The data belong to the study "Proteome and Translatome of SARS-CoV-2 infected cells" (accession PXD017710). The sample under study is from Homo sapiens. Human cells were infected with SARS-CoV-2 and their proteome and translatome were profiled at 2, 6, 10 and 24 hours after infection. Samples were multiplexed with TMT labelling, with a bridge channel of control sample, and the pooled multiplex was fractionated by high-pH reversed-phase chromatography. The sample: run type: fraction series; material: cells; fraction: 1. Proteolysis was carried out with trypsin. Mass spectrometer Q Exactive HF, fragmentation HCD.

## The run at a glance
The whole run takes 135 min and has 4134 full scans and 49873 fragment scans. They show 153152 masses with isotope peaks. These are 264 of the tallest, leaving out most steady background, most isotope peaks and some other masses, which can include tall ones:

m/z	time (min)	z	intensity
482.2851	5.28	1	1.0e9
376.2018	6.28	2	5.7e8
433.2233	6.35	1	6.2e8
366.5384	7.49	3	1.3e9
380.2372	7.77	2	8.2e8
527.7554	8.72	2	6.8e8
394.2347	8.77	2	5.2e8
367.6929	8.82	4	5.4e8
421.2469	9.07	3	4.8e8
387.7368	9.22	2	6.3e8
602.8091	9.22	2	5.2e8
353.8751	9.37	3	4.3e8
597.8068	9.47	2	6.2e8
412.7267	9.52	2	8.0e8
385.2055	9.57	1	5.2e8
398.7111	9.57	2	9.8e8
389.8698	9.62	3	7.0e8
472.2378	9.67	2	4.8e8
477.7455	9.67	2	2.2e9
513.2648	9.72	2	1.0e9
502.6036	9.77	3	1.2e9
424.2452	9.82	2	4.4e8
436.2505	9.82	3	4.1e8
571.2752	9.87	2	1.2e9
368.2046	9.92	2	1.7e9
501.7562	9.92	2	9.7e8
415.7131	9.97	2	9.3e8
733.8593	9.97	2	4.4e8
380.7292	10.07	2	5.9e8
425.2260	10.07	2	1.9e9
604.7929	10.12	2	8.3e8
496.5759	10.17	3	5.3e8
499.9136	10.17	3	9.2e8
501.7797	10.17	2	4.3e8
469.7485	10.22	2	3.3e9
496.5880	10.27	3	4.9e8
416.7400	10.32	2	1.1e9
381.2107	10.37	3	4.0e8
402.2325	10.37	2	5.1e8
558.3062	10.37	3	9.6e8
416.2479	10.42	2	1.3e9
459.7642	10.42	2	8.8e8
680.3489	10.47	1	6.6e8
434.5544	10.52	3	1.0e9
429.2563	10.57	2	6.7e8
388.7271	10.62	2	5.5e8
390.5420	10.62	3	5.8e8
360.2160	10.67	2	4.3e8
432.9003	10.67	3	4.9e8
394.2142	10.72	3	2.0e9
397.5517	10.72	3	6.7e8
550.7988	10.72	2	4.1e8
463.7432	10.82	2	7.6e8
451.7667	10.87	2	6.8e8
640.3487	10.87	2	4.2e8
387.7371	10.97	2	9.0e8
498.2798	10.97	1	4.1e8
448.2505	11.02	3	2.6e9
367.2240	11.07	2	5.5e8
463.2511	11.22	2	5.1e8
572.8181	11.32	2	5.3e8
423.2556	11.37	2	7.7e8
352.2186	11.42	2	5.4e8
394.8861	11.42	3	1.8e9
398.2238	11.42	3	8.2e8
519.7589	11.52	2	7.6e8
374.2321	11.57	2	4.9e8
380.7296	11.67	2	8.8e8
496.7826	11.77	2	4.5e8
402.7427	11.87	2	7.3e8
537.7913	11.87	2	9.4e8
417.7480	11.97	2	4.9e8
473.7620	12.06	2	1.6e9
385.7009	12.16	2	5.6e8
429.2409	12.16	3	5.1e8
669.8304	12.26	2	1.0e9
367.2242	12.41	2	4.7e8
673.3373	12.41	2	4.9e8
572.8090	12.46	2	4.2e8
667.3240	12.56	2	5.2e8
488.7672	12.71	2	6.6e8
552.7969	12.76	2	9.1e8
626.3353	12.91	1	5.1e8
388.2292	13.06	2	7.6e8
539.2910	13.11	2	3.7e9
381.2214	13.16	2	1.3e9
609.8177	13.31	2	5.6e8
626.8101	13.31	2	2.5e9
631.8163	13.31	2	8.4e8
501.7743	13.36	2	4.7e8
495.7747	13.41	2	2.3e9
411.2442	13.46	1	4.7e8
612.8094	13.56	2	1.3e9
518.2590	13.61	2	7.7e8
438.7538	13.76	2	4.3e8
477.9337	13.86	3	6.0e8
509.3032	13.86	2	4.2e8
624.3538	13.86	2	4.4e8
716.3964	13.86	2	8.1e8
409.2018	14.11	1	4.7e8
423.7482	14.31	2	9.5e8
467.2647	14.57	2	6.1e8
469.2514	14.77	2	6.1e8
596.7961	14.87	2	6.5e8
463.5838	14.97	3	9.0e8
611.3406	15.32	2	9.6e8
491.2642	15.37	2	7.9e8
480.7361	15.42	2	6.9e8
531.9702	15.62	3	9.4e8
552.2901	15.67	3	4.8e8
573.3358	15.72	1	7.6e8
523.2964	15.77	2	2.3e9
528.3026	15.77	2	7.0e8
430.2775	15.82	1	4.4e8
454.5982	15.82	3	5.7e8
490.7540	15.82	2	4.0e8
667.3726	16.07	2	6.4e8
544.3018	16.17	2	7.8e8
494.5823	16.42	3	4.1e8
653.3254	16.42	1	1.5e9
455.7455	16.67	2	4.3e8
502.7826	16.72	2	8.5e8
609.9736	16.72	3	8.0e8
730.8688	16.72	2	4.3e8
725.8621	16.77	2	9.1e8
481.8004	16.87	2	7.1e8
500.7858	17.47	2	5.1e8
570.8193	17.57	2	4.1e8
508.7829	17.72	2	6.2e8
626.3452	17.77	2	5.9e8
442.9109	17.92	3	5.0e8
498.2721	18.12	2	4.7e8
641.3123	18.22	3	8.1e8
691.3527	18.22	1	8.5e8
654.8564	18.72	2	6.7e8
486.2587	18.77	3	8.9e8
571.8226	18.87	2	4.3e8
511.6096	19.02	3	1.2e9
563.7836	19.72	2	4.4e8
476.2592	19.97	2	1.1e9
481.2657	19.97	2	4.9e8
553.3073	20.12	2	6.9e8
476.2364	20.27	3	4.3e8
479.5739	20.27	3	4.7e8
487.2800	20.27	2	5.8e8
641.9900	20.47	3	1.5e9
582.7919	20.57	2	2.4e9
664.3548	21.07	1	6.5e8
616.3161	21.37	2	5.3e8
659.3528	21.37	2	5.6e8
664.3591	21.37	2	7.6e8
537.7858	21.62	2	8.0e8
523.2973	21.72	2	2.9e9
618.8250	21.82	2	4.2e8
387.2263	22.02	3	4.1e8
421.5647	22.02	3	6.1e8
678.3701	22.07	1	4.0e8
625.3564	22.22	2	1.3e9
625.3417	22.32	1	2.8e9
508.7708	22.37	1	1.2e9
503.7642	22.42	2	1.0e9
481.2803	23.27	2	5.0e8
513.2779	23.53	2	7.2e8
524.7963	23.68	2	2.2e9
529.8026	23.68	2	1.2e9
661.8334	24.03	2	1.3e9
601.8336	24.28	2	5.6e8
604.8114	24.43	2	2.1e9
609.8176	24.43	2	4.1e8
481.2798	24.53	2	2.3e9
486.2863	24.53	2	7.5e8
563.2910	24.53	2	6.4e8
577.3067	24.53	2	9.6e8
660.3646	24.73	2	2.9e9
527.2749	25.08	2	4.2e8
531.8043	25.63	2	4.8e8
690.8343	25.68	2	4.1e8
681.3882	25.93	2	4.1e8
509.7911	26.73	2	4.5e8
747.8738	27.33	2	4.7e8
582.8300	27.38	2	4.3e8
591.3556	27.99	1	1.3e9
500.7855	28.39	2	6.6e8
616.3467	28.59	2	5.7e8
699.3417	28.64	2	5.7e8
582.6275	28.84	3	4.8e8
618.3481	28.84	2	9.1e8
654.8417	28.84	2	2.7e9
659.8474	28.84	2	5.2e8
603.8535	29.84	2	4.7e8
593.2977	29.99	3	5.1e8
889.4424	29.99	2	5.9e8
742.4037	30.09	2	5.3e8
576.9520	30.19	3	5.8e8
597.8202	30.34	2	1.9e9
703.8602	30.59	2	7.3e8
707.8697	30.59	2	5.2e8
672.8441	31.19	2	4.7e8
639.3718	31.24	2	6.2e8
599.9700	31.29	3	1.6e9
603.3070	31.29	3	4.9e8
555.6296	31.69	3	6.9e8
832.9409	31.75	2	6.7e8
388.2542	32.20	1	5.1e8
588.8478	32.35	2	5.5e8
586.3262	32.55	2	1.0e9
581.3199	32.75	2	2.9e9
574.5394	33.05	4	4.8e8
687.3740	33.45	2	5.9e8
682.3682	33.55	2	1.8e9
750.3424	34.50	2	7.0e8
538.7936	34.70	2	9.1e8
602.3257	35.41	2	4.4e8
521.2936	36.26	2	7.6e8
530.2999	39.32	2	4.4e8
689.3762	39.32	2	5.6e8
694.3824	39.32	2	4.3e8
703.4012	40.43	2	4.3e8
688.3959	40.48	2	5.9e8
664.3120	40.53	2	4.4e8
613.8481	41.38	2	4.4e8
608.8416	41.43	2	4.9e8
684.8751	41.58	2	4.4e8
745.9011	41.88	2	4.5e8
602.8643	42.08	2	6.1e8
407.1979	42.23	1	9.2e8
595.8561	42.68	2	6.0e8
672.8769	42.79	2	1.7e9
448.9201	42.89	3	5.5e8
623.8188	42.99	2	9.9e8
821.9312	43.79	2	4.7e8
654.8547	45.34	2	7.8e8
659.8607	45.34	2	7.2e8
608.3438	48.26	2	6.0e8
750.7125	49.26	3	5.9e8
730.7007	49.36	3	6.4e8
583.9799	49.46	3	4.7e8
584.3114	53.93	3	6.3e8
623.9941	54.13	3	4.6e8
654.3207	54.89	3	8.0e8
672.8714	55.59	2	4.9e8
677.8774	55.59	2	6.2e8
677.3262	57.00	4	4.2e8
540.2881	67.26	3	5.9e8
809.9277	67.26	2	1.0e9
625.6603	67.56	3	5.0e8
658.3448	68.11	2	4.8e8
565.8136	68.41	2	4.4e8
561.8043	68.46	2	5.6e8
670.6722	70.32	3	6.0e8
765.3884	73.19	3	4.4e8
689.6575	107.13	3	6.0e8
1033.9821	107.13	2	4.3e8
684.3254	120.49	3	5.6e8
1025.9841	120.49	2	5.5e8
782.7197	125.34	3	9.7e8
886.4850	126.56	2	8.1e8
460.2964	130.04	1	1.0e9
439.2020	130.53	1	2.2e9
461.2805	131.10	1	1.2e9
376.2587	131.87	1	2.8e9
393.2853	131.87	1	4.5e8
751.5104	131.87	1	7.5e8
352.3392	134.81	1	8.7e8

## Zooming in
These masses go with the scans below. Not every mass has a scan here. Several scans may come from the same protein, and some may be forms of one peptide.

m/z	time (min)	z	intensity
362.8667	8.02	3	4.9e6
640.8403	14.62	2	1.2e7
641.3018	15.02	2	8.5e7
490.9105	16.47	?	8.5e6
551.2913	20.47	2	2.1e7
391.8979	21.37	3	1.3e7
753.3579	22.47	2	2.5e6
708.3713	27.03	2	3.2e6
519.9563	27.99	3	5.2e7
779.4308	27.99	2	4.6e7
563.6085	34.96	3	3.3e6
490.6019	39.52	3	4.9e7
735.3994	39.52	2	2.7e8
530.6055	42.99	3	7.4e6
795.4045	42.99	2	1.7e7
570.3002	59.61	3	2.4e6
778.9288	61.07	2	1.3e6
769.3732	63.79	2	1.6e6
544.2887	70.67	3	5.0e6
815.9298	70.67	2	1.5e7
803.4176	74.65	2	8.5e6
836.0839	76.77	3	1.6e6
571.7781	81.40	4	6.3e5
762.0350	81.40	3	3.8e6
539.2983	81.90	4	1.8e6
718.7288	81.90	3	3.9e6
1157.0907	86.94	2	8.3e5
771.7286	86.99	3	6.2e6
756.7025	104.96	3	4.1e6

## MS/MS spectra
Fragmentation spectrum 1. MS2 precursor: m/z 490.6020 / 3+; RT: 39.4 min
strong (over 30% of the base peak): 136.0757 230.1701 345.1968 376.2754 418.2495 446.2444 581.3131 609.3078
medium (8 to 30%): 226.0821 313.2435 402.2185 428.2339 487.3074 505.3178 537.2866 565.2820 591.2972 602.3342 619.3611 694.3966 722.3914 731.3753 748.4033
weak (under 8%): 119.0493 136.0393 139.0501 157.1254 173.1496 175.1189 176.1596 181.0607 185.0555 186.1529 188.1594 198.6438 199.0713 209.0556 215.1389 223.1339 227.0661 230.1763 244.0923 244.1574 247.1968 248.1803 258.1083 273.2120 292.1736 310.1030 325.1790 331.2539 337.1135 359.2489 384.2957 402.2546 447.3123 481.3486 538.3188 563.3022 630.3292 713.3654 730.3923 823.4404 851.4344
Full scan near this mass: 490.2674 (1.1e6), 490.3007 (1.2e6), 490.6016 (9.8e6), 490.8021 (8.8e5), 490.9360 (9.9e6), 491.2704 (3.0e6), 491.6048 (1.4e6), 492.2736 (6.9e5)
Fragment annotation:
mz,ion
376.2754,y1
505.3178,y2
619.3611,y3
748.4033,y4
563.3022,y7^2
345.1968,b1
446.2444,b2
609.3078,b3
722.3914,b4
851.4344,b5
359.2489,y1-17
487.3074,y2-18
244.1574,y2-18^2
602.3342,y3-17
730.3923,y4-18
731.3753,y4-17
428.2339,b2-18
591.2972,b3-18
418.2495,a2
581.3131,a3
694.3966,a4
823.4404,a5
226.0821,int. EN-18
244.0923,int. EN
136.0757,imm(Y)
230.1701,whole tag
Possible peptides:
1. [+229.1629]-DTYIENEK[+229.1629] - firm, 99%

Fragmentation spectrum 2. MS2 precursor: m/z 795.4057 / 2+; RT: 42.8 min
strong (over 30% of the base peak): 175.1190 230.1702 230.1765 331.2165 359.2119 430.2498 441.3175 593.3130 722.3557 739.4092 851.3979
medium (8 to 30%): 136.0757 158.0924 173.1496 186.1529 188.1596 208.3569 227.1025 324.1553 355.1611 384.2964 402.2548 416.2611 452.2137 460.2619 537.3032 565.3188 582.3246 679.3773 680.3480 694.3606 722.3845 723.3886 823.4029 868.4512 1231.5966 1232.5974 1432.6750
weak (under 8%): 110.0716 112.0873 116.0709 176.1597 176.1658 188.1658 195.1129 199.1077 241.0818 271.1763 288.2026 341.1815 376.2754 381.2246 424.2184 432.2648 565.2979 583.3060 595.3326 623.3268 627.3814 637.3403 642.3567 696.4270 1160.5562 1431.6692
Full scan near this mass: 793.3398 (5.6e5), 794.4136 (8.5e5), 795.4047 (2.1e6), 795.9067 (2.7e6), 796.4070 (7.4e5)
Fragment annotation:
mz,ion
175.1190,y1
288.2026,y2
416.2611,y3
642.3567,y5
739.4092,y6
868.4512,y7
1160.5562,y9
1231.5966,y10
359.2119,b1
430.2498,b2
593.3130,b3
722.3557,b4
851.3979,b5
158.0924,y1-17
271.1763,y2-17
722.3845,y6-17
331.2165,a1
402.2548,a2
565.3188,a3
694.3606,a4
823.4029,a5
195.1129,int. PP
199.1077,int. EP-28
227.1025,int. EP
324.1553,int. EPP
355.1611,int. PEQ
452.2137,int. PPEQ
565.2979,int. PPEQL
112.0873,imm(R-17)
136.0757,imm(Y)
230.1702,whole tag
1232.5974,y10 13C
Possible peptides:
1. [+229.1629]-EAYEEPPEQLR - firm, 99%

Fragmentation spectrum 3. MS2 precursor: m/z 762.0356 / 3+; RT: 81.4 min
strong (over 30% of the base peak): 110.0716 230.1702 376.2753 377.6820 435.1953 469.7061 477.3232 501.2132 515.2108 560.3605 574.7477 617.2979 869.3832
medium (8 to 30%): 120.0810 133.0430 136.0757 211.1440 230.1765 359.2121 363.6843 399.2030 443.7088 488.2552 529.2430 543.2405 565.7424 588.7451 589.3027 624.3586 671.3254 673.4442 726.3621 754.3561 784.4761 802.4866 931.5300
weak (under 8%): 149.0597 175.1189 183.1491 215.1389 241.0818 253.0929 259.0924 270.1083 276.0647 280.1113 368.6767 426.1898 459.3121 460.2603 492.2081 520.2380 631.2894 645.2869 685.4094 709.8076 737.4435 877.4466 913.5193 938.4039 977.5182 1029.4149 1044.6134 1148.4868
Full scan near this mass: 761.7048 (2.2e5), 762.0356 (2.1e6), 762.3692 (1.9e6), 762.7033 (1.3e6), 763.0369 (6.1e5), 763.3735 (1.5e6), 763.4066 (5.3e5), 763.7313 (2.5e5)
Fragment annotation:
mz,ion
376.2753,y1
477.3232,y2
624.3586,y3
737.4435,y4
359.2121,b1
488.2552,b2
617.2979,b3
754.3561,b4
377.6820,b4^2
869.3832,b5
435.1953,b5^2
1029.4149,b6
515.2108,b6^2
588.7451,b7^2
645.2869,b8^2
709.8076,b9^2
459.3121,y2-18
560.3605,y3-64
673.4442,y4-64
802.4866,y5-64
931.5300,y6-64
977.5182,y6-18
1044.6134,y7-64
368.6767,b4-18^2
426.1898,b5-18^2
460.2603,a2
589.3027,a3
726.3621,a4
241.0818,int. EE-18
253.0929,int. HD
259.0924,int. EE
276.0647,int. DC[+57.0215]
110.0716,imm(H)
120.0810,imm(F)
133.0430,imm(C(cam))
230.1702,whole tag
Possible peptides:
1. [+229.1629]-EEEHDC[+57.0215]FLEEIM[+15.9949]TK[+229.1629] - firm, 99%

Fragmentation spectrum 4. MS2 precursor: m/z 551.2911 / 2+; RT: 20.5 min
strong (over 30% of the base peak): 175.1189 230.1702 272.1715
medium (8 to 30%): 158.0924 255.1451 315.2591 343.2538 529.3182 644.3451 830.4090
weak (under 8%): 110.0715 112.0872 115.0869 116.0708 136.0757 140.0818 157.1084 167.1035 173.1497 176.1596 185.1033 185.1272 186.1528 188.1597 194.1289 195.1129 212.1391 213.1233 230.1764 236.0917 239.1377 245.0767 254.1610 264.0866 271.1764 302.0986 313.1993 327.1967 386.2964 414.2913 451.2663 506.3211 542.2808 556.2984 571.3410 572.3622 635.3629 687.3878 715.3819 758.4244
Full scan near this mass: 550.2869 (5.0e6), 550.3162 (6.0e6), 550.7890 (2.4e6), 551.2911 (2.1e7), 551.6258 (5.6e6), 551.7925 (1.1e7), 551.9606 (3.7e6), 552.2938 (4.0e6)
Fragment annotation:
mz,ion
175.1189,y1
272.1715,y2
343.2538,b1
414.2913,b2
529.3182,b3
644.3451,b4
715.3819,b5
830.4090,b6
157.1084,y1-18
158.0924,y1-17
254.1610,y2-18
255.1451,y2-17
315.2591,a1
386.2964,a2
687.3878,a5
542.2808,prec-18^2
302.0986,int. ADD
112.0872,imm(R-17)
230.1702,whole tag
Possible peptides:
1. [+229.1629]-IADDADPR - firm, 99%

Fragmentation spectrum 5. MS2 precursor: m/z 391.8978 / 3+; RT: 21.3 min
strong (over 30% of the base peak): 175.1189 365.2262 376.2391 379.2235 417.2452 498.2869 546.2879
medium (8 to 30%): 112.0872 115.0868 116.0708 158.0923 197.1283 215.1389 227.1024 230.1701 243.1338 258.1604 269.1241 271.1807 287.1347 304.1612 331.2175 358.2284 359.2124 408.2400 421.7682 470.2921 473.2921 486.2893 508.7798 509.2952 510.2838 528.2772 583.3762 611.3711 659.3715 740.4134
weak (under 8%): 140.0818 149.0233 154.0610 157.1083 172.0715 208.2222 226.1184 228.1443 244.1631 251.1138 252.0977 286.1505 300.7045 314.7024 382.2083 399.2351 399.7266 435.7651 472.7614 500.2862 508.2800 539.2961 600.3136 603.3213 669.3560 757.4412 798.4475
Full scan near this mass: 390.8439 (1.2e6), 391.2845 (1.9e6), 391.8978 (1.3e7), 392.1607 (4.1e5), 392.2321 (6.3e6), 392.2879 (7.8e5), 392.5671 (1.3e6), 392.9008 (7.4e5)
Fragment annotation:
mz,ion
175.1189,y1
304.1612,y2
417.2452,y3
546.2879,y4
659.3715,y5
408.2400,y6^2
359.2124,b1
258.1604,b2^2
314.7024,b3^2
757.4412,b4
379.2235,b4^2
435.7651,b5^2
500.2862,b6^2
157.1083,y1-18
158.0923,y1-17
286.1505,y2-18
287.1347,y2-17
399.2351,y3-18
528.2772,y4-18
798.4475,y6-17
399.7266,y6-17^2
498.2869,b2-17
611.3711,b3-17
740.4134,b4-17
331.2175,a1
215.1389,int. LE-28
243.1338,int. LE
112.0872,imm(R-17)
230.1701,whole tag
Possible peptides:
1. [+229.1629]-ERLEIER - good, 95%
2. [+229.1629]-ERLELER - speculative, 5%

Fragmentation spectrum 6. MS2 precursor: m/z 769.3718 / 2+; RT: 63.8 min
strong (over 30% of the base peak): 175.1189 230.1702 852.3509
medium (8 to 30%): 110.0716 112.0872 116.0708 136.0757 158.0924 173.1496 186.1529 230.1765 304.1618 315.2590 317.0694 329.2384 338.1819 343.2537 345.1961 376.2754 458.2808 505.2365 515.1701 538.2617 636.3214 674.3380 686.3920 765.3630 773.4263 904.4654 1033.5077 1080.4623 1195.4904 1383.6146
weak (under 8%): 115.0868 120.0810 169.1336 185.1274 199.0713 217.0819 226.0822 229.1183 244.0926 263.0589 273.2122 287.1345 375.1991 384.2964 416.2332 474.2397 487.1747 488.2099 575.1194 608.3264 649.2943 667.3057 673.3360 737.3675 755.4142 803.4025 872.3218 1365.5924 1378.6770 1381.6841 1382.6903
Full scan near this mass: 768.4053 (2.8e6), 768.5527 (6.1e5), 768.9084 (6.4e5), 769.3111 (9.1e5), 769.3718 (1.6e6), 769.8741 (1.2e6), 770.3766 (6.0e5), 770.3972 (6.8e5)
Fragment annotation:
mz,ion
175.1189,y1
304.1618,y2
505.2365,y4
852.3509,y7
1080.4623,y9
1195.4904,y10
343.2537,b1
458.2808,b2
686.3920,b4
773.4263,b5
904.4654,b6
1033.5077,b7
158.0924,y1-17
287.1345,y2-17
488.2099,y4-17
755.4142,b5-18
315.2590,a1
112.0872,imm(R-17)
230.1702,whole tag
Possible peptides:
1. [+229.1629]-IDLDSMENSER - firm, 99%

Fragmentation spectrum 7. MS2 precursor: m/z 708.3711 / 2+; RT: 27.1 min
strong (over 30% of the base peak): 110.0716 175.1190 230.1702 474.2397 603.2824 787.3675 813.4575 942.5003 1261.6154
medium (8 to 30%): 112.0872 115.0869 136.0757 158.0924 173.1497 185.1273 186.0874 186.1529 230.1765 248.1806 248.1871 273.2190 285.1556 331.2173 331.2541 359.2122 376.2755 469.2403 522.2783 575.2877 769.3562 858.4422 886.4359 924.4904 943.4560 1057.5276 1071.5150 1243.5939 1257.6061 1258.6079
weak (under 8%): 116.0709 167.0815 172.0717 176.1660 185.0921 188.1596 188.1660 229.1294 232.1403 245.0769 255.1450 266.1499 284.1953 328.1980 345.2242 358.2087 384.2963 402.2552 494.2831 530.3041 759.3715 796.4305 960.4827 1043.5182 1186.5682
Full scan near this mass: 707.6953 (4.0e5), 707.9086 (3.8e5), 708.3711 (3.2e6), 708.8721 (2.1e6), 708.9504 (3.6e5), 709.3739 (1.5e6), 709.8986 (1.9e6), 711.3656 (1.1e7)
Fragment annotation:
mz,ion
175.1190,y1
345.2242,y3
530.3041,y5
813.4575,y8
942.5003,y9
1057.5276,y10
359.2122,b1
474.2397,b2
603.2824,b3
787.3675,b5
886.4359,b6
943.4560,b7
1071.5150,b8
158.0924,y1-17
229.1294,y2-17
328.1980,y3-17
796.4305,y8-17
924.4904,y9-18
769.3562,b5-18
331.2173,a1
575.2877,a3
759.3715,a5
858.4422,a6
1043.5182,a8
167.0815,int. PS-18
185.0921,int. PS
186.0874,int. GQ
245.0769,int. DE
285.1556,int. VGQ
469.2403,int. PSVGQ
112.0872,imm(R-17)
230.1702,whole tag
Possible peptides:
1. [+229.1629]-EDEPSVGQVAR - firm, 99%

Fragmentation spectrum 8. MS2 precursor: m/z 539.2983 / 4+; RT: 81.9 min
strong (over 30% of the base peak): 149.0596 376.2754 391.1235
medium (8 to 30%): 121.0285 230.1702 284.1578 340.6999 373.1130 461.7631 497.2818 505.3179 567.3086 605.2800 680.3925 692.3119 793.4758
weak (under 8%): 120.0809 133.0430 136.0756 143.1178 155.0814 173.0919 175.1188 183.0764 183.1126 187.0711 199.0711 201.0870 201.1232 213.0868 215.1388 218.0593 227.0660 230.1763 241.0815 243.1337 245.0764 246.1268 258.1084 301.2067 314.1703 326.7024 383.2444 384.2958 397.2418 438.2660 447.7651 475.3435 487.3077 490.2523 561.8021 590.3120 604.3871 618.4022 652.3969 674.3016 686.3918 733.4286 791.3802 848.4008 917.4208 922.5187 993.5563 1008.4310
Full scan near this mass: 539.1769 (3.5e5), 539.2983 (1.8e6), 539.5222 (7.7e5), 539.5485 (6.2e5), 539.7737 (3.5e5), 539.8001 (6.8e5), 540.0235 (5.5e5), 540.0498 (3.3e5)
Fragment annotation:
mz,ion
376.2754,y1
505.3179,y2
618.4022,y3
733.4286,y4
301.2067,b1
438.2660,b2
567.3086,b3
284.1578,b3^2
680.3925,b4
340.6999,b4^2
793.4758,b5
397.2418,b5^2
922.5187,b6
461.7631,b6^2
993.5563,b7
497.2818,b7^2
561.8021,b8^2
590.3120,b9^2
487.3077,y2-18
652.3969,a4
173.0919,int. EA-28
183.0764,int. EA-18
187.0711,int. EG
201.0870,int. EA
215.1388,int. EL-28
227.0660,int. ED-18
243.1337,int. EL
245.0764,int. ED
258.1084,int. AEG
314.1703,int. IEA
230.1702,whole tag
Possible peptides:
1. [+229.1629]-AHELIEAEGIEDIEK[+229.1629] - firm, 99%

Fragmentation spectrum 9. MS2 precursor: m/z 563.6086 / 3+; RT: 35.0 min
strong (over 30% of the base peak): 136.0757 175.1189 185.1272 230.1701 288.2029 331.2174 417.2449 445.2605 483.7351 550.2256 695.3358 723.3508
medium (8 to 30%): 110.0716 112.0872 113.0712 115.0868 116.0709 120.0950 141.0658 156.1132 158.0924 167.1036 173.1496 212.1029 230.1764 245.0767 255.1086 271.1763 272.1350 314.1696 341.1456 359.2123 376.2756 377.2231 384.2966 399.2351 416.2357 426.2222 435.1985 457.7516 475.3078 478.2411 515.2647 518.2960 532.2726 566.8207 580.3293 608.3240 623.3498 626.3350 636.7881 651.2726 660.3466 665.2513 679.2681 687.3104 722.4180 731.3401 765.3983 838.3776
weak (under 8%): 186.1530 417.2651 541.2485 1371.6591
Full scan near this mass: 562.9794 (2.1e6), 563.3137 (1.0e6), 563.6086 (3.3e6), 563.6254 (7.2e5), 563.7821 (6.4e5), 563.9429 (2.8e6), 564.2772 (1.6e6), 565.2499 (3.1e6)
Fragment annotation:
mz,ion
175.1189,y1
288.2029,y2
417.2449,y3
532.2726,y4
695.3358,y5
426.2222,y6^2
483.7351,y7^2
541.2485,y8^2
331.2174,b1
445.2605,b2
608.3240,b3
723.3508,b4
838.3776,b5
636.7881,b8^2
158.0924,y1-17
271.1763,y2-17
399.2351,y3-18
417.2651,a2
580.3293,a3
245.0767,int. DE
272.1350,int. DR
435.1985,int. DRY
550.2256,int. YN[+0.9840]DR
112.0872,imm(R-17)
136.0757,imm(Y)
230.1701,whole tag
Possible peptides:
1. [+229.1629]-TNYN[+0.9840]DRYDEIR - firm, 99%

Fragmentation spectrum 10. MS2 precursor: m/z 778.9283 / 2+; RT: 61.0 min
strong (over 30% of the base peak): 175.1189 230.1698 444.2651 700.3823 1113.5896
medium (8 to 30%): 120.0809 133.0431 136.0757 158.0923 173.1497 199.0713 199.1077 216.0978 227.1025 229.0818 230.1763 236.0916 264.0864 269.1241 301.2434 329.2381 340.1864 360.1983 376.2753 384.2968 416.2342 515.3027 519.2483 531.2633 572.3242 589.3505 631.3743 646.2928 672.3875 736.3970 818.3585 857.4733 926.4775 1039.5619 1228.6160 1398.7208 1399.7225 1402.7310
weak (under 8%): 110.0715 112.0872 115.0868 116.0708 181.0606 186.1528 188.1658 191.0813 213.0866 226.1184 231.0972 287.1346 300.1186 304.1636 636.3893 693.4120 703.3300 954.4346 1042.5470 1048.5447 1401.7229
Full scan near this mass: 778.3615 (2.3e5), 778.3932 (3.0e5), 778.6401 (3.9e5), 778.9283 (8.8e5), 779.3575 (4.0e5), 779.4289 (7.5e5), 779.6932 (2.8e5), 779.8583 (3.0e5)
Fragment annotation:
mz,ion
175.1189,y1
304.1636,y2
631.3743,y5
857.4733,y7
1042.5470,y9
1113.5896,y10
1228.6160,y11
329.2381,b1
444.2651,b2
515.3027,b3
572.3242,b4
700.3823,b5
926.4775,b7
1039.5619,b8
158.0923,y1-17
287.1346,y2-17
301.2434,a1
672.3875,a5
340.1864,int. PEL
112.0872,imm(R-17)
230.1698,whole tag
Possible peptides:
1. [+229.1629]-VDAGQPELLTER - firm, 99%

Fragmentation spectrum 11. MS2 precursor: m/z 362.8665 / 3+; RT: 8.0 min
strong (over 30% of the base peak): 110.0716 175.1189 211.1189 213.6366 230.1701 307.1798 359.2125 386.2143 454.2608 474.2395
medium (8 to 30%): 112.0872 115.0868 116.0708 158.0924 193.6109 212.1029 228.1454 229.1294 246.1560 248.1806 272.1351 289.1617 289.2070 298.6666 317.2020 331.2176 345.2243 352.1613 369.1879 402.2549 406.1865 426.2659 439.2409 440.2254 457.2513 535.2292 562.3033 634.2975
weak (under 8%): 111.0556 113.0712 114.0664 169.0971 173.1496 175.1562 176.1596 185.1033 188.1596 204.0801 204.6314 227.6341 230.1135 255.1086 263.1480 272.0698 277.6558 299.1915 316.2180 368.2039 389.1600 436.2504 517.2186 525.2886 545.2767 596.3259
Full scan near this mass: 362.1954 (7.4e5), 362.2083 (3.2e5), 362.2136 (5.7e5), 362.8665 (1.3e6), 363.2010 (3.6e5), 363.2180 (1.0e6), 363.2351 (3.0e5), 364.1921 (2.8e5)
Fragment annotation:
mz,ion
175.1189,y1
289.1617,y2
386.2143,y3
193.6109,y3^2
307.1798,y5^2
359.2125,b1
474.2395,b2
545.2767,b3
158.0924,y1-17
272.1351,y2-17
368.2039,y3-18
369.1879,y3-17
525.2886,y4-17
263.1480,y4-17^2
596.3259,y5-17
298.6666,y5-17^2
331.2176,a1
212.1029,int. PN
228.1454,int. AR
439.2409,int. ARPN
440.2254,int. DARP
112.0872,imm(R-17)
230.1701,whole tag
Possible peptides:
1. [+229.1629]-EDARPNR - firm, 99%

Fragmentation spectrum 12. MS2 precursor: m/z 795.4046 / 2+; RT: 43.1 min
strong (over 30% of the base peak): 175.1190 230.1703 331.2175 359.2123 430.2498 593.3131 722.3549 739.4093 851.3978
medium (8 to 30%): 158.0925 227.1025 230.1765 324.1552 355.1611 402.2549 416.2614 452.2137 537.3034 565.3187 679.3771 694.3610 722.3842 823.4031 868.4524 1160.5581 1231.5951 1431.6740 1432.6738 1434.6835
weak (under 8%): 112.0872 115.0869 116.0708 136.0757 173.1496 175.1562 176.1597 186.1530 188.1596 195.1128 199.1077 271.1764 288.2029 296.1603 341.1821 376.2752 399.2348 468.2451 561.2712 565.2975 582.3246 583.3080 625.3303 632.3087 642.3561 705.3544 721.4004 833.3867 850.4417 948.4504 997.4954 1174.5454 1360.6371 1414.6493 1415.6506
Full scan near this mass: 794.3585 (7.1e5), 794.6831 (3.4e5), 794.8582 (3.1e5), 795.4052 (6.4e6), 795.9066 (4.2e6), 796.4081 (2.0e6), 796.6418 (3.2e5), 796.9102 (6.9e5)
Same precursor as scan 2 and at about the same time. The peaks in common include that scan's y1, y2, y3, y5, y6, y7, y9 and y10.
Fragment annotation:
mz,ion
175.1190,y1
288.2029,y2
416.2614,y3
642.3561,y5
739.4093,y6
868.4524,y7
997.4954,y8
1160.5581,y9
1231.5951,y10
359.2123,b1
430.2498,b2
593.3131,b3
722.3549,b4
851.3978,b5
948.4504,b6
1174.5454,b8
158.0925,y1-17
271.1764,y2-17
399.2348,y3-17
625.3303,y5-17
721.4004,y6-18
722.3842,y6-17
850.4417,y7-18
833.3867,b5-18
331.2175,a1
402.2549,a2
565.3187,a3
694.3610,a4
823.4031,a5
195.1128,int. PP
199.1077,int. EP-28
227.1025,int. EP
324.1552,int. EPP
355.1611,int. PEQ
452.2137,int. PPEQ
468.2451,int. PEQL
565.2975,int. PPEQL
112.0872,imm(R-17)
136.0757,imm(Y)
230.1703,whole tag
Possible peptides:
1. [+229.1629]-EAYEEPPEQLR - firm, 99%

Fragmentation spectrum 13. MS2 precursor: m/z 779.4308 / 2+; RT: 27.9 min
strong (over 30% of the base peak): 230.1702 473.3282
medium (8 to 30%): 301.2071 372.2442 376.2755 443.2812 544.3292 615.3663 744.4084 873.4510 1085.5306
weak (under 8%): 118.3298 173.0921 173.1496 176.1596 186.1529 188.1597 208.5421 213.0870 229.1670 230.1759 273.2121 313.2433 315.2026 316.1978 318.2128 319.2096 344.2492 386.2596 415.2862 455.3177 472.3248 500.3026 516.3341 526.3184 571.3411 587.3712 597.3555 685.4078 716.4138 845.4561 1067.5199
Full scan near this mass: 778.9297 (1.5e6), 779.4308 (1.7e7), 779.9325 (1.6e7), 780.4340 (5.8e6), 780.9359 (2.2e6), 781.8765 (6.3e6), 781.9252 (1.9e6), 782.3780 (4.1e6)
Fragment annotation:
mz,ion
376.2755,y1
473.3282,y2
685.4078,y4
301.2071,b1
372.2442,b2
443.2812,b3
544.3292,b4
615.3663,b5
744.4084,b6
873.4510,b7
1085.5306,b9
455.3177,y2-18
526.3184,b4-18
597.3555,b5-18
1067.5199,b9-18
273.2121,a1
344.2492,a2
415.2862,a3
516.3341,a4
587.3712,a5
716.4138,a6
845.4561,a7
173.0921,int. AT
213.0870,int. PD
230.1702,whole tag
Possible peptides:
1. [+229.1629]-AAATAEEPDPK[+229.1629] - firm, 99%

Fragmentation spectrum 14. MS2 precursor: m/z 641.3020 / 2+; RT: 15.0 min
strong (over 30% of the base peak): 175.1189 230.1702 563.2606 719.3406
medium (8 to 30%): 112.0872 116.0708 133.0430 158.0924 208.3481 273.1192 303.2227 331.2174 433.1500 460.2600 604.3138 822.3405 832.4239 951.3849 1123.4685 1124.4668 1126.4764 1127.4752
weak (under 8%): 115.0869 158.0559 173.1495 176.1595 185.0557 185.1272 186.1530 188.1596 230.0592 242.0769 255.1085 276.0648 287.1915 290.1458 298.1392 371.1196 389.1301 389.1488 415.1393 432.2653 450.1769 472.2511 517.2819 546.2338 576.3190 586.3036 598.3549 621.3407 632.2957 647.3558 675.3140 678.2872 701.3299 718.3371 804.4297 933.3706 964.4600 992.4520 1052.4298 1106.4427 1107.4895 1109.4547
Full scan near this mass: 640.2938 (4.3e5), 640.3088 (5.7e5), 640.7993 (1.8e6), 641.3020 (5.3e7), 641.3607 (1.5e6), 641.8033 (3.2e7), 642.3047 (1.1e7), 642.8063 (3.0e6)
Fragment annotation:
mz,ion
175.1189,y1
290.1458,y2
450.1769,y3
563.2606,y4
678.2872,y5
822.3405,y7
951.3849,y8
331.2174,b1
460.2600,b2
517.2819,b3
604.3138,b4
719.3406,b5
832.4239,b6
992.4520,b7
1107.4895,b8
158.0924,y1-17
273.1192,y2-17
433.1500,y3-17
546.2338,y4-17
933.3706,y8-18
586.3036,b4-18
701.3299,b5-18
303.2227,a1
432.2653,a2
576.3190,a4
804.4297,a6
964.4600,a7
632.2957,prec-18^2
276.0648,int. C[+57.0215]D
389.1301,int. EGSD
389.1488,int. DLC[+57.0215]
112.0872,imm(R-17)
133.0430,imm(C(cam))
230.1702,whole tag
Possible peptides:
1. [+229.1629]-TEGSDLC[+57.0215]DR - firm, 99%

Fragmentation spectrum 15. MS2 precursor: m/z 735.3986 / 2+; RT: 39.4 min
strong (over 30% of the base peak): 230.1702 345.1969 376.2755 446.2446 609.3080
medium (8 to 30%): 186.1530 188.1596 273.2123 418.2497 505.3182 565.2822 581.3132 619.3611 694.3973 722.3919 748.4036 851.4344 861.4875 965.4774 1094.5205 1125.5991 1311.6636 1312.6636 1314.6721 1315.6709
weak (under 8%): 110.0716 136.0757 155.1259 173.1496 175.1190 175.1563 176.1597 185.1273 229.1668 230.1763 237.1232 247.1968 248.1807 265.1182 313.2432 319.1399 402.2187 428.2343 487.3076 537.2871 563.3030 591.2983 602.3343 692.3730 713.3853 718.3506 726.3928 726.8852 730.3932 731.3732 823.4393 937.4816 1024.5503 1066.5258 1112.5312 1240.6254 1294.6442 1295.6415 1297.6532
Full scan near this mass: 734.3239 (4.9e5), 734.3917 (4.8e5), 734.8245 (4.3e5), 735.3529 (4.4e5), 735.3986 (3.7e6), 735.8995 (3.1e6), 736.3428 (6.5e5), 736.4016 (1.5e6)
The same neutral mass as scan 1, in a different charge state and at about the same time. Recurring here: scan 1's b3, b4, b5, y1, y2, y3, y4 and y7^2.
Fragment annotation:
mz,ion
376.2755,y1
505.3182,y2
619.3611,y3
748.4036,y4
861.4875,y5
1024.5503,y6
1125.5991,y7
563.3030,y7^2
345.1969,b1
446.2446,b2
609.3080,b3
722.3919,b4
851.4344,b5
965.4774,b6
1094.5205,b7
487.3076,y2-18
602.3343,y3-17
730.3932,y4-18
731.3732,y4-17
428.2343,b2-18
591.2983,b3-18
418.2497,a2
581.3132,a3
694.3973,a4
823.4393,a5
937.4816,a6
1066.5258,a7
726.3928,prec-18^2
726.8852,prec-17^2
237.1232,int. TY-28
265.1182,int. TY
136.0757,imm(Y)
230.1702,whole tag
Possible peptides:
1. [+229.1629]-DTYIENEK[+229.1629] - firm, 99%

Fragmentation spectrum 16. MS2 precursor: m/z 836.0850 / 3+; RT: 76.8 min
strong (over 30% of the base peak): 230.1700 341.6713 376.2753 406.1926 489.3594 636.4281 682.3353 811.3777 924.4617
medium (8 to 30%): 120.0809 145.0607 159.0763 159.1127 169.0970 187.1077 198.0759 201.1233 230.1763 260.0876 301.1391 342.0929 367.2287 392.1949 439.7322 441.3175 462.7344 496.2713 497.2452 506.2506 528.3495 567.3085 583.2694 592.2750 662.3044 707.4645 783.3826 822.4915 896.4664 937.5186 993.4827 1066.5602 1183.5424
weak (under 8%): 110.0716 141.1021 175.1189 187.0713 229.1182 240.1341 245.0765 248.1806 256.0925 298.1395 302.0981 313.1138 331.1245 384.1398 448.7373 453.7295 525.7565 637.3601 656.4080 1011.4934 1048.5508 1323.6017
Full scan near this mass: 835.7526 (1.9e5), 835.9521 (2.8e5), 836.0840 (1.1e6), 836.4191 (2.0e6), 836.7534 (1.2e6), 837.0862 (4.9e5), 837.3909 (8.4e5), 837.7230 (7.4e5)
Fragment annotation:
mz,ion
376.2753,y1
489.3594,y2
636.4281,y3
707.4645,y4
822.4915,y5
937.5186,y6
1066.5602,y7
367.2287,b1
496.2713,b2
567.3085,b3
682.3353,b4
341.6713,b4^2
811.3777,b5
406.1926,b5^2
924.4617,b6
462.7344,b6^2
1011.4934,b7
506.2506,b7^2
1183.5424,b9
592.2750,b9^2
1048.5508,y7-18
783.3826,y13-17^2
453.7295,b6-18^2
993.4827,b7-18
497.2452,b7-18^2
525.7565,b8-18^2
583.2694,b9-18^2
1323.6017,b11-18
662.3044,b11-18^2
896.4664,a6
145.0607,int. SG
159.0763,int. AS
159.1127,int. SV-28
169.0970,int. SV-18
187.0713,int. AD
187.1077,int. SV
201.1233,int. LS
229.1182,int. VE
245.0765,int. DE
260.0876,int. SGD
302.0981,int. DDA
331.1245,int. SGDA
110.0716,imm(H)
120.0809,imm(F)
230.1700,whole tag
Possible peptides:
1. [+229.1629]-HEADELSGDASVEDDAFIK[+229.1629] - firm, 99%

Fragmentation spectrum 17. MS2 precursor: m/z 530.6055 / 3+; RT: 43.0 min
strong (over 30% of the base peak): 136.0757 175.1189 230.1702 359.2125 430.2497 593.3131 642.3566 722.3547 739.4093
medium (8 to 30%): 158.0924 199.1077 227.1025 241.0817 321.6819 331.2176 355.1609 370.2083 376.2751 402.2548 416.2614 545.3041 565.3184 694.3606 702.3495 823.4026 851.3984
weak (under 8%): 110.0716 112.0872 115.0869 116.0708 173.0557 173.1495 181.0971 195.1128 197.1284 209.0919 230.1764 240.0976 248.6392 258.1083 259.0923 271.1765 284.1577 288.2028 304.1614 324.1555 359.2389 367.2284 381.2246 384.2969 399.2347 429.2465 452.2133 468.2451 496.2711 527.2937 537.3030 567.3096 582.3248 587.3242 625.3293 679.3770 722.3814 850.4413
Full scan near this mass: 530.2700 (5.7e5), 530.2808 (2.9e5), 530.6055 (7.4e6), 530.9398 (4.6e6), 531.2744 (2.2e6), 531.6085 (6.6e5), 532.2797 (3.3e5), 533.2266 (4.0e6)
The same neutral mass as scan 12, in a different charge state and at about the same time. Recurring here: that scan's b3, b4, b5, y1, y2, y3, y5 and y6.
Fragment annotation:
mz,ion
175.1189,y1
288.2028,y2
416.2614,y3
545.3041,y4
642.3566,y5
321.6819,y5^2
739.4093,y6
370.2083,y6^2
359.2125,b1
430.2497,b2
593.3131,b3
722.3547,b4
851.3984,b5
158.0924,y1-17
271.1765,y2-17
399.2347,y3-17
527.2937,y4-18
625.3293,y5-17
722.3814,y6-17
850.4413,y7-18
331.2176,a1
402.2548,a2
565.3184,a3
694.3606,a4
823.4026,a5
195.1128,int. PP
199.1077,int. EP-28
209.0919,int. EP-18
227.1025,int. EP
240.0976,int. EQ-18
241.0817,int. EE-18
258.1083,int. EQ
259.0923,int. EE
324.1555,int. EPP
355.1609,int. PEQ
452.2133,int. PPEQ
468.2451,int. PEQL
112.0872,imm(R-17)
136.0757,imm(Y)
230.1702,whole tag
Possible peptides:
1. [+229.1629]-EAYEEPPEQLR - firm, 99%

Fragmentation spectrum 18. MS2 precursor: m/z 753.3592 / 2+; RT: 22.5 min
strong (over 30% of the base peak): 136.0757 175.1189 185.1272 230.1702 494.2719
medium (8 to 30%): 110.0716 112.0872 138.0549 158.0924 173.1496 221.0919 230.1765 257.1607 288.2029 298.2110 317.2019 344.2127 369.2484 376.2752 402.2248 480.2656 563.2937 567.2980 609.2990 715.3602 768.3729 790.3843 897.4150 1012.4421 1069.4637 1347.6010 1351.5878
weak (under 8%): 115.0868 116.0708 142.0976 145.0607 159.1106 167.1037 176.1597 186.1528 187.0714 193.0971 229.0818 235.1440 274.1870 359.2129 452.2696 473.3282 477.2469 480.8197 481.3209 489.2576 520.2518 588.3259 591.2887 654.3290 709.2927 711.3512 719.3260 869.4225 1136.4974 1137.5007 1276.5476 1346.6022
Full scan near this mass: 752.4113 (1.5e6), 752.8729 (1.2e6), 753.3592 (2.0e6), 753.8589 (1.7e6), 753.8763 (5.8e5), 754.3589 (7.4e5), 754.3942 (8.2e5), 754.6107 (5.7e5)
Fragment annotation:
mz,ion
175.1189,y1
274.1870,y2
494.2719,y4
609.2990,y5
317.2019,b1
480.2656,b2
567.2980,b3
654.3290,b4
711.3512,b5
768.3729,b6
897.4150,b7
1012.4421,b8
1069.4637,b9
158.0924,y1-17
257.1607,y2-17
477.2469,y4-17
591.2887,y5-18
452.2696,a2
869.4225,a7
145.0607,int. SG
187.0714,int. GE
193.0971,int. GY-28
221.0919,int. GY
112.0872,imm(R-17)
136.0757,imm(Y)
230.1702,whole tag
Possible peptides:
1. [+229.1629]-SYSSGGEDGYVR - firm, 99%

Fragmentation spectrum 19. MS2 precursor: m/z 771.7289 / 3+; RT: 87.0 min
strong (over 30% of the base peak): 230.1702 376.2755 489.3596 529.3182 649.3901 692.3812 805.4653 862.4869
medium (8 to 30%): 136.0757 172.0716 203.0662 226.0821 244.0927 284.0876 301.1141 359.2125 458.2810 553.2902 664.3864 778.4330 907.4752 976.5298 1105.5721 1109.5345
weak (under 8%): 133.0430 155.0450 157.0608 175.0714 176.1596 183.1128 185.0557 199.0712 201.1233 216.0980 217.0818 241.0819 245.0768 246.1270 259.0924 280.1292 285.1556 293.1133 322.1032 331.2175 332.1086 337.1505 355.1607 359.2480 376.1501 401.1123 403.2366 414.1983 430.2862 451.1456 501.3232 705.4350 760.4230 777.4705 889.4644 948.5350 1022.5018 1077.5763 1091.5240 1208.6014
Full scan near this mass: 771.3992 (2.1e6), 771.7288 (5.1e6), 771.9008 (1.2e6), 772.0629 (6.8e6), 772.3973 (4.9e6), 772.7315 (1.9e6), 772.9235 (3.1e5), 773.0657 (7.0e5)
Fragment annotation:
mz,ion
376.2755,y1
489.3596,y2
649.3901,y3
778.4330,y4
907.4752,y5
1022.5018,y6
1109.5345,y7
1208.6014,y8
359.2125,b1
458.2810,b2
529.3182,b3
692.3812,b4
805.4653,b5
862.4869,b6
976.5298,b7
1105.5721,b8
359.2480,y1-17
760.4230,y4-18
889.4644,y5-18
1091.5240,y7-18
331.2175,a1
430.2862,a2
501.3232,a3
664.3864,a4
777.4705,a5
948.5350,a7
1077.5763,a8
172.0716,int. GN
175.0714,int. SD-28
185.0557,int. SD-18
203.0662,int. SD
216.0980,int. NE-28
217.0818,int. DE-28
226.0821,int. NE-18
241.0819,int. EE-18
244.0927,int. NE
245.0768,int. DE
259.0924,int. EE
285.1556,int. LGN
301.1141,int. GNE
332.1086,int. SDE
414.1983,int. LGNE
133.0430,imm(C(cam))
136.0757,imm(Y)
230.1702,whole tag
Possible peptides:
1. [+229.1629]-EVAYLGNEVSDEEC[+57.0215]LK[+229.1629] - firm, 99%

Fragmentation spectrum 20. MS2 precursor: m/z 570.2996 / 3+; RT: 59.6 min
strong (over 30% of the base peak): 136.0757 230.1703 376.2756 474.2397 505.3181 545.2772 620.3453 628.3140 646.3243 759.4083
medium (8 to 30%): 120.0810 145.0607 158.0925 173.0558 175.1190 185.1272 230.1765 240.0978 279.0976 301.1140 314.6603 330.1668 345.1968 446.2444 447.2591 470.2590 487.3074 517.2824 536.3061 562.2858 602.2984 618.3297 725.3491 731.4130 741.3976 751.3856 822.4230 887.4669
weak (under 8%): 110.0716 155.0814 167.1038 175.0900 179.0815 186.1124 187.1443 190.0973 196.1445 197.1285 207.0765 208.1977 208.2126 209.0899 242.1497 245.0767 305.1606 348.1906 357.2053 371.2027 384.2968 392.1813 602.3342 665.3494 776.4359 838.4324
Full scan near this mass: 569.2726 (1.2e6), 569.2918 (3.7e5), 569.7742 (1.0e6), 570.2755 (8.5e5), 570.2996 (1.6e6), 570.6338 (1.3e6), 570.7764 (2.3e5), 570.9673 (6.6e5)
Fragment annotation:
mz,ion
376.2756,y1
505.3181,y2
620.3453,y3
751.3856,y4
822.4230,y5
618.3297,y9^2
345.1968,b1
474.2397,b2
545.2772,b3
646.3243,b4
759.4083,b5
887.4669,b6
487.3074,y2-18
602.3342,y3-18
628.3140,b4-18
741.3976,b5-18
446.2444,a2
517.2824,a3
731.4130,a5
242.1497,int. LQ
245.0767,int. DE
230.1703,whole tag
Possible peptides:
1. [+229.1629]-DEATLQAMDEK[+229.1629] - firm, 99%

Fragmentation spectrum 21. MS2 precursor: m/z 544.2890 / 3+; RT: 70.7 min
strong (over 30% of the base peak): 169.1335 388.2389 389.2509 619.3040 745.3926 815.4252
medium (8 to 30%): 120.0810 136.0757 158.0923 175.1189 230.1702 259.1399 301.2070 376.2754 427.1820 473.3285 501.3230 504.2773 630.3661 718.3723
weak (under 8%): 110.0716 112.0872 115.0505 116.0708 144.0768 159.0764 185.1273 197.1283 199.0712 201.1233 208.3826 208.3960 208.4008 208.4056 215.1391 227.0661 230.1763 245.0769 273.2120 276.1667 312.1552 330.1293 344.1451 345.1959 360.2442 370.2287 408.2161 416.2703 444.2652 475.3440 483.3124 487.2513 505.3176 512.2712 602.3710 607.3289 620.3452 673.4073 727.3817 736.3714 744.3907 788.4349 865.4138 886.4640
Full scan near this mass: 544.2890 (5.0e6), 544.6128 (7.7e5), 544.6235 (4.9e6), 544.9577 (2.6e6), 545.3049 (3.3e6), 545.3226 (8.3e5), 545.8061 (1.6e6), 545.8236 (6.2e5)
Fragment annotation:
mz,ion
175.1189,y1
276.1667,y2
389.2509,y3
504.2773,y4
619.3040,y5
718.3723,y6
815.4252,y7
408.2161,y7^2
886.4640,y8
301.2070,b1
388.2389,b2
501.3230,b3
630.3661,b4
745.3926,b5
158.0923,y1-17
259.1399,y2-17
487.2513,y4-17
370.2287,b2-18
483.3124,b3-18
727.3817,b5-18
273.2120,a1
360.2442,a2
473.3285,a3
602.3710,a4
169.1335,int. PV-28
197.1283,int. PV
201.1233,int. SL
215.1391,int. LT
227.0661,int. ED-18
245.0769,int. ED
312.1552,int. PVD
330.1293,int. VDD
344.1451,int. DDL
427.1820,int. PVDD
112.0872,imm(R-17)
230.1702,whole tag
Possible peptides:
1. [+229.1629]-ASLEDAPVDDLTR - firm, 99%

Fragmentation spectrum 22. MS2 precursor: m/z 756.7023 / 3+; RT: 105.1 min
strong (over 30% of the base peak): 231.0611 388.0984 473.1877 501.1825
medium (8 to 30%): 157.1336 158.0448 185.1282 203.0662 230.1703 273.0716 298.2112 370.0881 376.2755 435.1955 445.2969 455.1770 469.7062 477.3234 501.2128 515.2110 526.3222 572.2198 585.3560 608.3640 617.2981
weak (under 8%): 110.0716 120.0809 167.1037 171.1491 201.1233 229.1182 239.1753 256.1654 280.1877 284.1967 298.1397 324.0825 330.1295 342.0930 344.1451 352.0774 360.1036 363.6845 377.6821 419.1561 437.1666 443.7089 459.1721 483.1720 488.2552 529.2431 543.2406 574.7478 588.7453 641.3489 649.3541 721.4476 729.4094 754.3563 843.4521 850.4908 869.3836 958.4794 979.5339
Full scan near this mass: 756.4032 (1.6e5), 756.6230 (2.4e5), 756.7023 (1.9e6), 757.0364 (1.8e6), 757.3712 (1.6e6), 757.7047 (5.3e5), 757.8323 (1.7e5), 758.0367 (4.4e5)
Relative to scan 3, this peptide measures about 16.00 Da lighter. The peaks in common include scan 3's b4, b4^2, b5, b5^2, b6^2, b7^2, y1 and y2. Moved by the same mass: scan 3's y3 to 608.3640, y4 to 721.4476.
Fragment annotation:
mz,ion
376.2755,y1
477.3234,y2
608.3640,y3
721.4476,y4
850.4908,y5
979.5339,y6
488.2552,b2
617.2981,b3
754.3563,b4
377.6821,b4^2
869.3836,b5
435.1955,b5^2
515.2110,b6^2
588.7453,b7^2
110.0716,imm(H)
120.0809,imm(F)
230.1703,whole tag
Possible peptides:
1. [+229.1629]-EEEHDC[+57.0215]FLEEIMTK[+229.1629] - firm, 99%

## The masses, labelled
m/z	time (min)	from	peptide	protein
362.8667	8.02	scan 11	[+229.1629]-EDARPNR	GPA33
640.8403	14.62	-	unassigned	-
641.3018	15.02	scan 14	[+229.1629]-TEGSDLC[+57.0215]DR	RPN1
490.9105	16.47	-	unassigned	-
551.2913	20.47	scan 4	[+229.1629]-IADDADPR	ZC3HAV1
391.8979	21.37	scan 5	[+229.1629]-ERLEIER	SLTM (or a close relative)
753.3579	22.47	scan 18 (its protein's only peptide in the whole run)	[+229.1629]-SYSSGGEDGYVR	EIF3I (rests on one peptide)
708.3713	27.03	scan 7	[+229.1629]-EDEPSVGQVAR	UBE2O
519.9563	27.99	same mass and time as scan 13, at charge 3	[+229.1629]-AAATAEEPDPK[+229.1629]	NAP1L4
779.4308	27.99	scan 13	[+229.1629]-AAATAEEPDPK[+229.1629]	NAP1L4
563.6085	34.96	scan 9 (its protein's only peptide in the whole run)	[+229.1629]-TNYN[+0.9840]DRYDEIR	RPL7A (rests on one peptide)
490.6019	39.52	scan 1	[+229.1629]-DTYIENEK[+229.1629]	RPN1
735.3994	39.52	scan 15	[+229.1629]-DTYIENEK[+229.1629]	RPN1
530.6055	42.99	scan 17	[+229.1629]-EAYEEPPEQLR	GPA33
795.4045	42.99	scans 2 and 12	[+229.1629]-EAYEEPPEQLR	GPA33
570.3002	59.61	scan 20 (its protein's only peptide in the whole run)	[+229.1629]-DEATLQAMDEK[+229.1629]	KYAT1 (rests on one peptide)
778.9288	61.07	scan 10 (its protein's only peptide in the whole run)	[+229.1629]-VDAGQPELLTER	POLG2 (rests on one peptide)
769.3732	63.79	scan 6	[+229.1629]-IDLDSMENSER	CENPH
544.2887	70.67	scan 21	[+229.1629]-ASLEDAPVDDLTR	ZC3HAV1
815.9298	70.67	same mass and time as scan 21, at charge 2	[+229.1629]-ASLEDAPVDDLTR	ZC3HAV1
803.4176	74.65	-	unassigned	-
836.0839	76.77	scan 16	[+229.1629]-HEADELSGDASVEDDAFIK[+229.1629]	SLTM
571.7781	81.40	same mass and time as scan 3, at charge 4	[+229.1629]-EEEHDC[+57.0215]FLEEIM[+15.9949]TK[+229.1629]	IMPDH2
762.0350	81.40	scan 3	[+229.1629]-EEEHDC[+57.0215]FLEEIM[+15.9949]TK[+229.1629]	IMPDH2
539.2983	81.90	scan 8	[+229.1629]-AHELIEAEGIEDIEK[+229.1629]	SLTM
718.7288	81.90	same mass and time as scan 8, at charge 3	[+229.1629]-AHELIEAEGIEDIEK[+229.1629]	SLTM
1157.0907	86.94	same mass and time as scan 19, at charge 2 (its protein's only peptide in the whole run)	[+229.1629]-EVAYLGNEVSDEEC[+57.0215]LK[+229.1629]	CMAS (rests on one peptide)
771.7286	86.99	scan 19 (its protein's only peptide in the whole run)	[+229.1629]-EVAYLGNEVSDEEC[+57.0215]LK[+229.1629]	CMAS (rests on one peptide)
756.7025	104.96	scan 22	[+229.1629]-EEEHDC[+57.0215]FLEEIMTK[+229.1629]	IMPDH2

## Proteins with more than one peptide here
- Scans 1, 14 and 15: 2 peptides of Dolichyl-diphosphooligosaccharide--protein glycosyltransferase subunit 1 (RPN1, P04843). These scans cover residues 539-547 and 580-587 of its 607 residues.
- Scans 2, 11, 12 and 17: 2 peptides of Cell surface A33 antigen (GPA33, Q99795). These scans cover residues 272-289 of its 319 residues.
- Scans 4 and 21: 2 peptides of Zinc finger CCCH-type antiviral protein 1 (ZC3HAV1, Q7Z2W4). These scans cover residues 283-295 and 478-485 of its 902 residues.
- Scans 5, 8 and 16: 3 peptides of SAFB-like transcription modulator (SLTM, Q9NWH9). These scans cover residues 87-105, 151-165 and 665-671 of its 1034 residues. 1 of the peptides could also come from a close relative.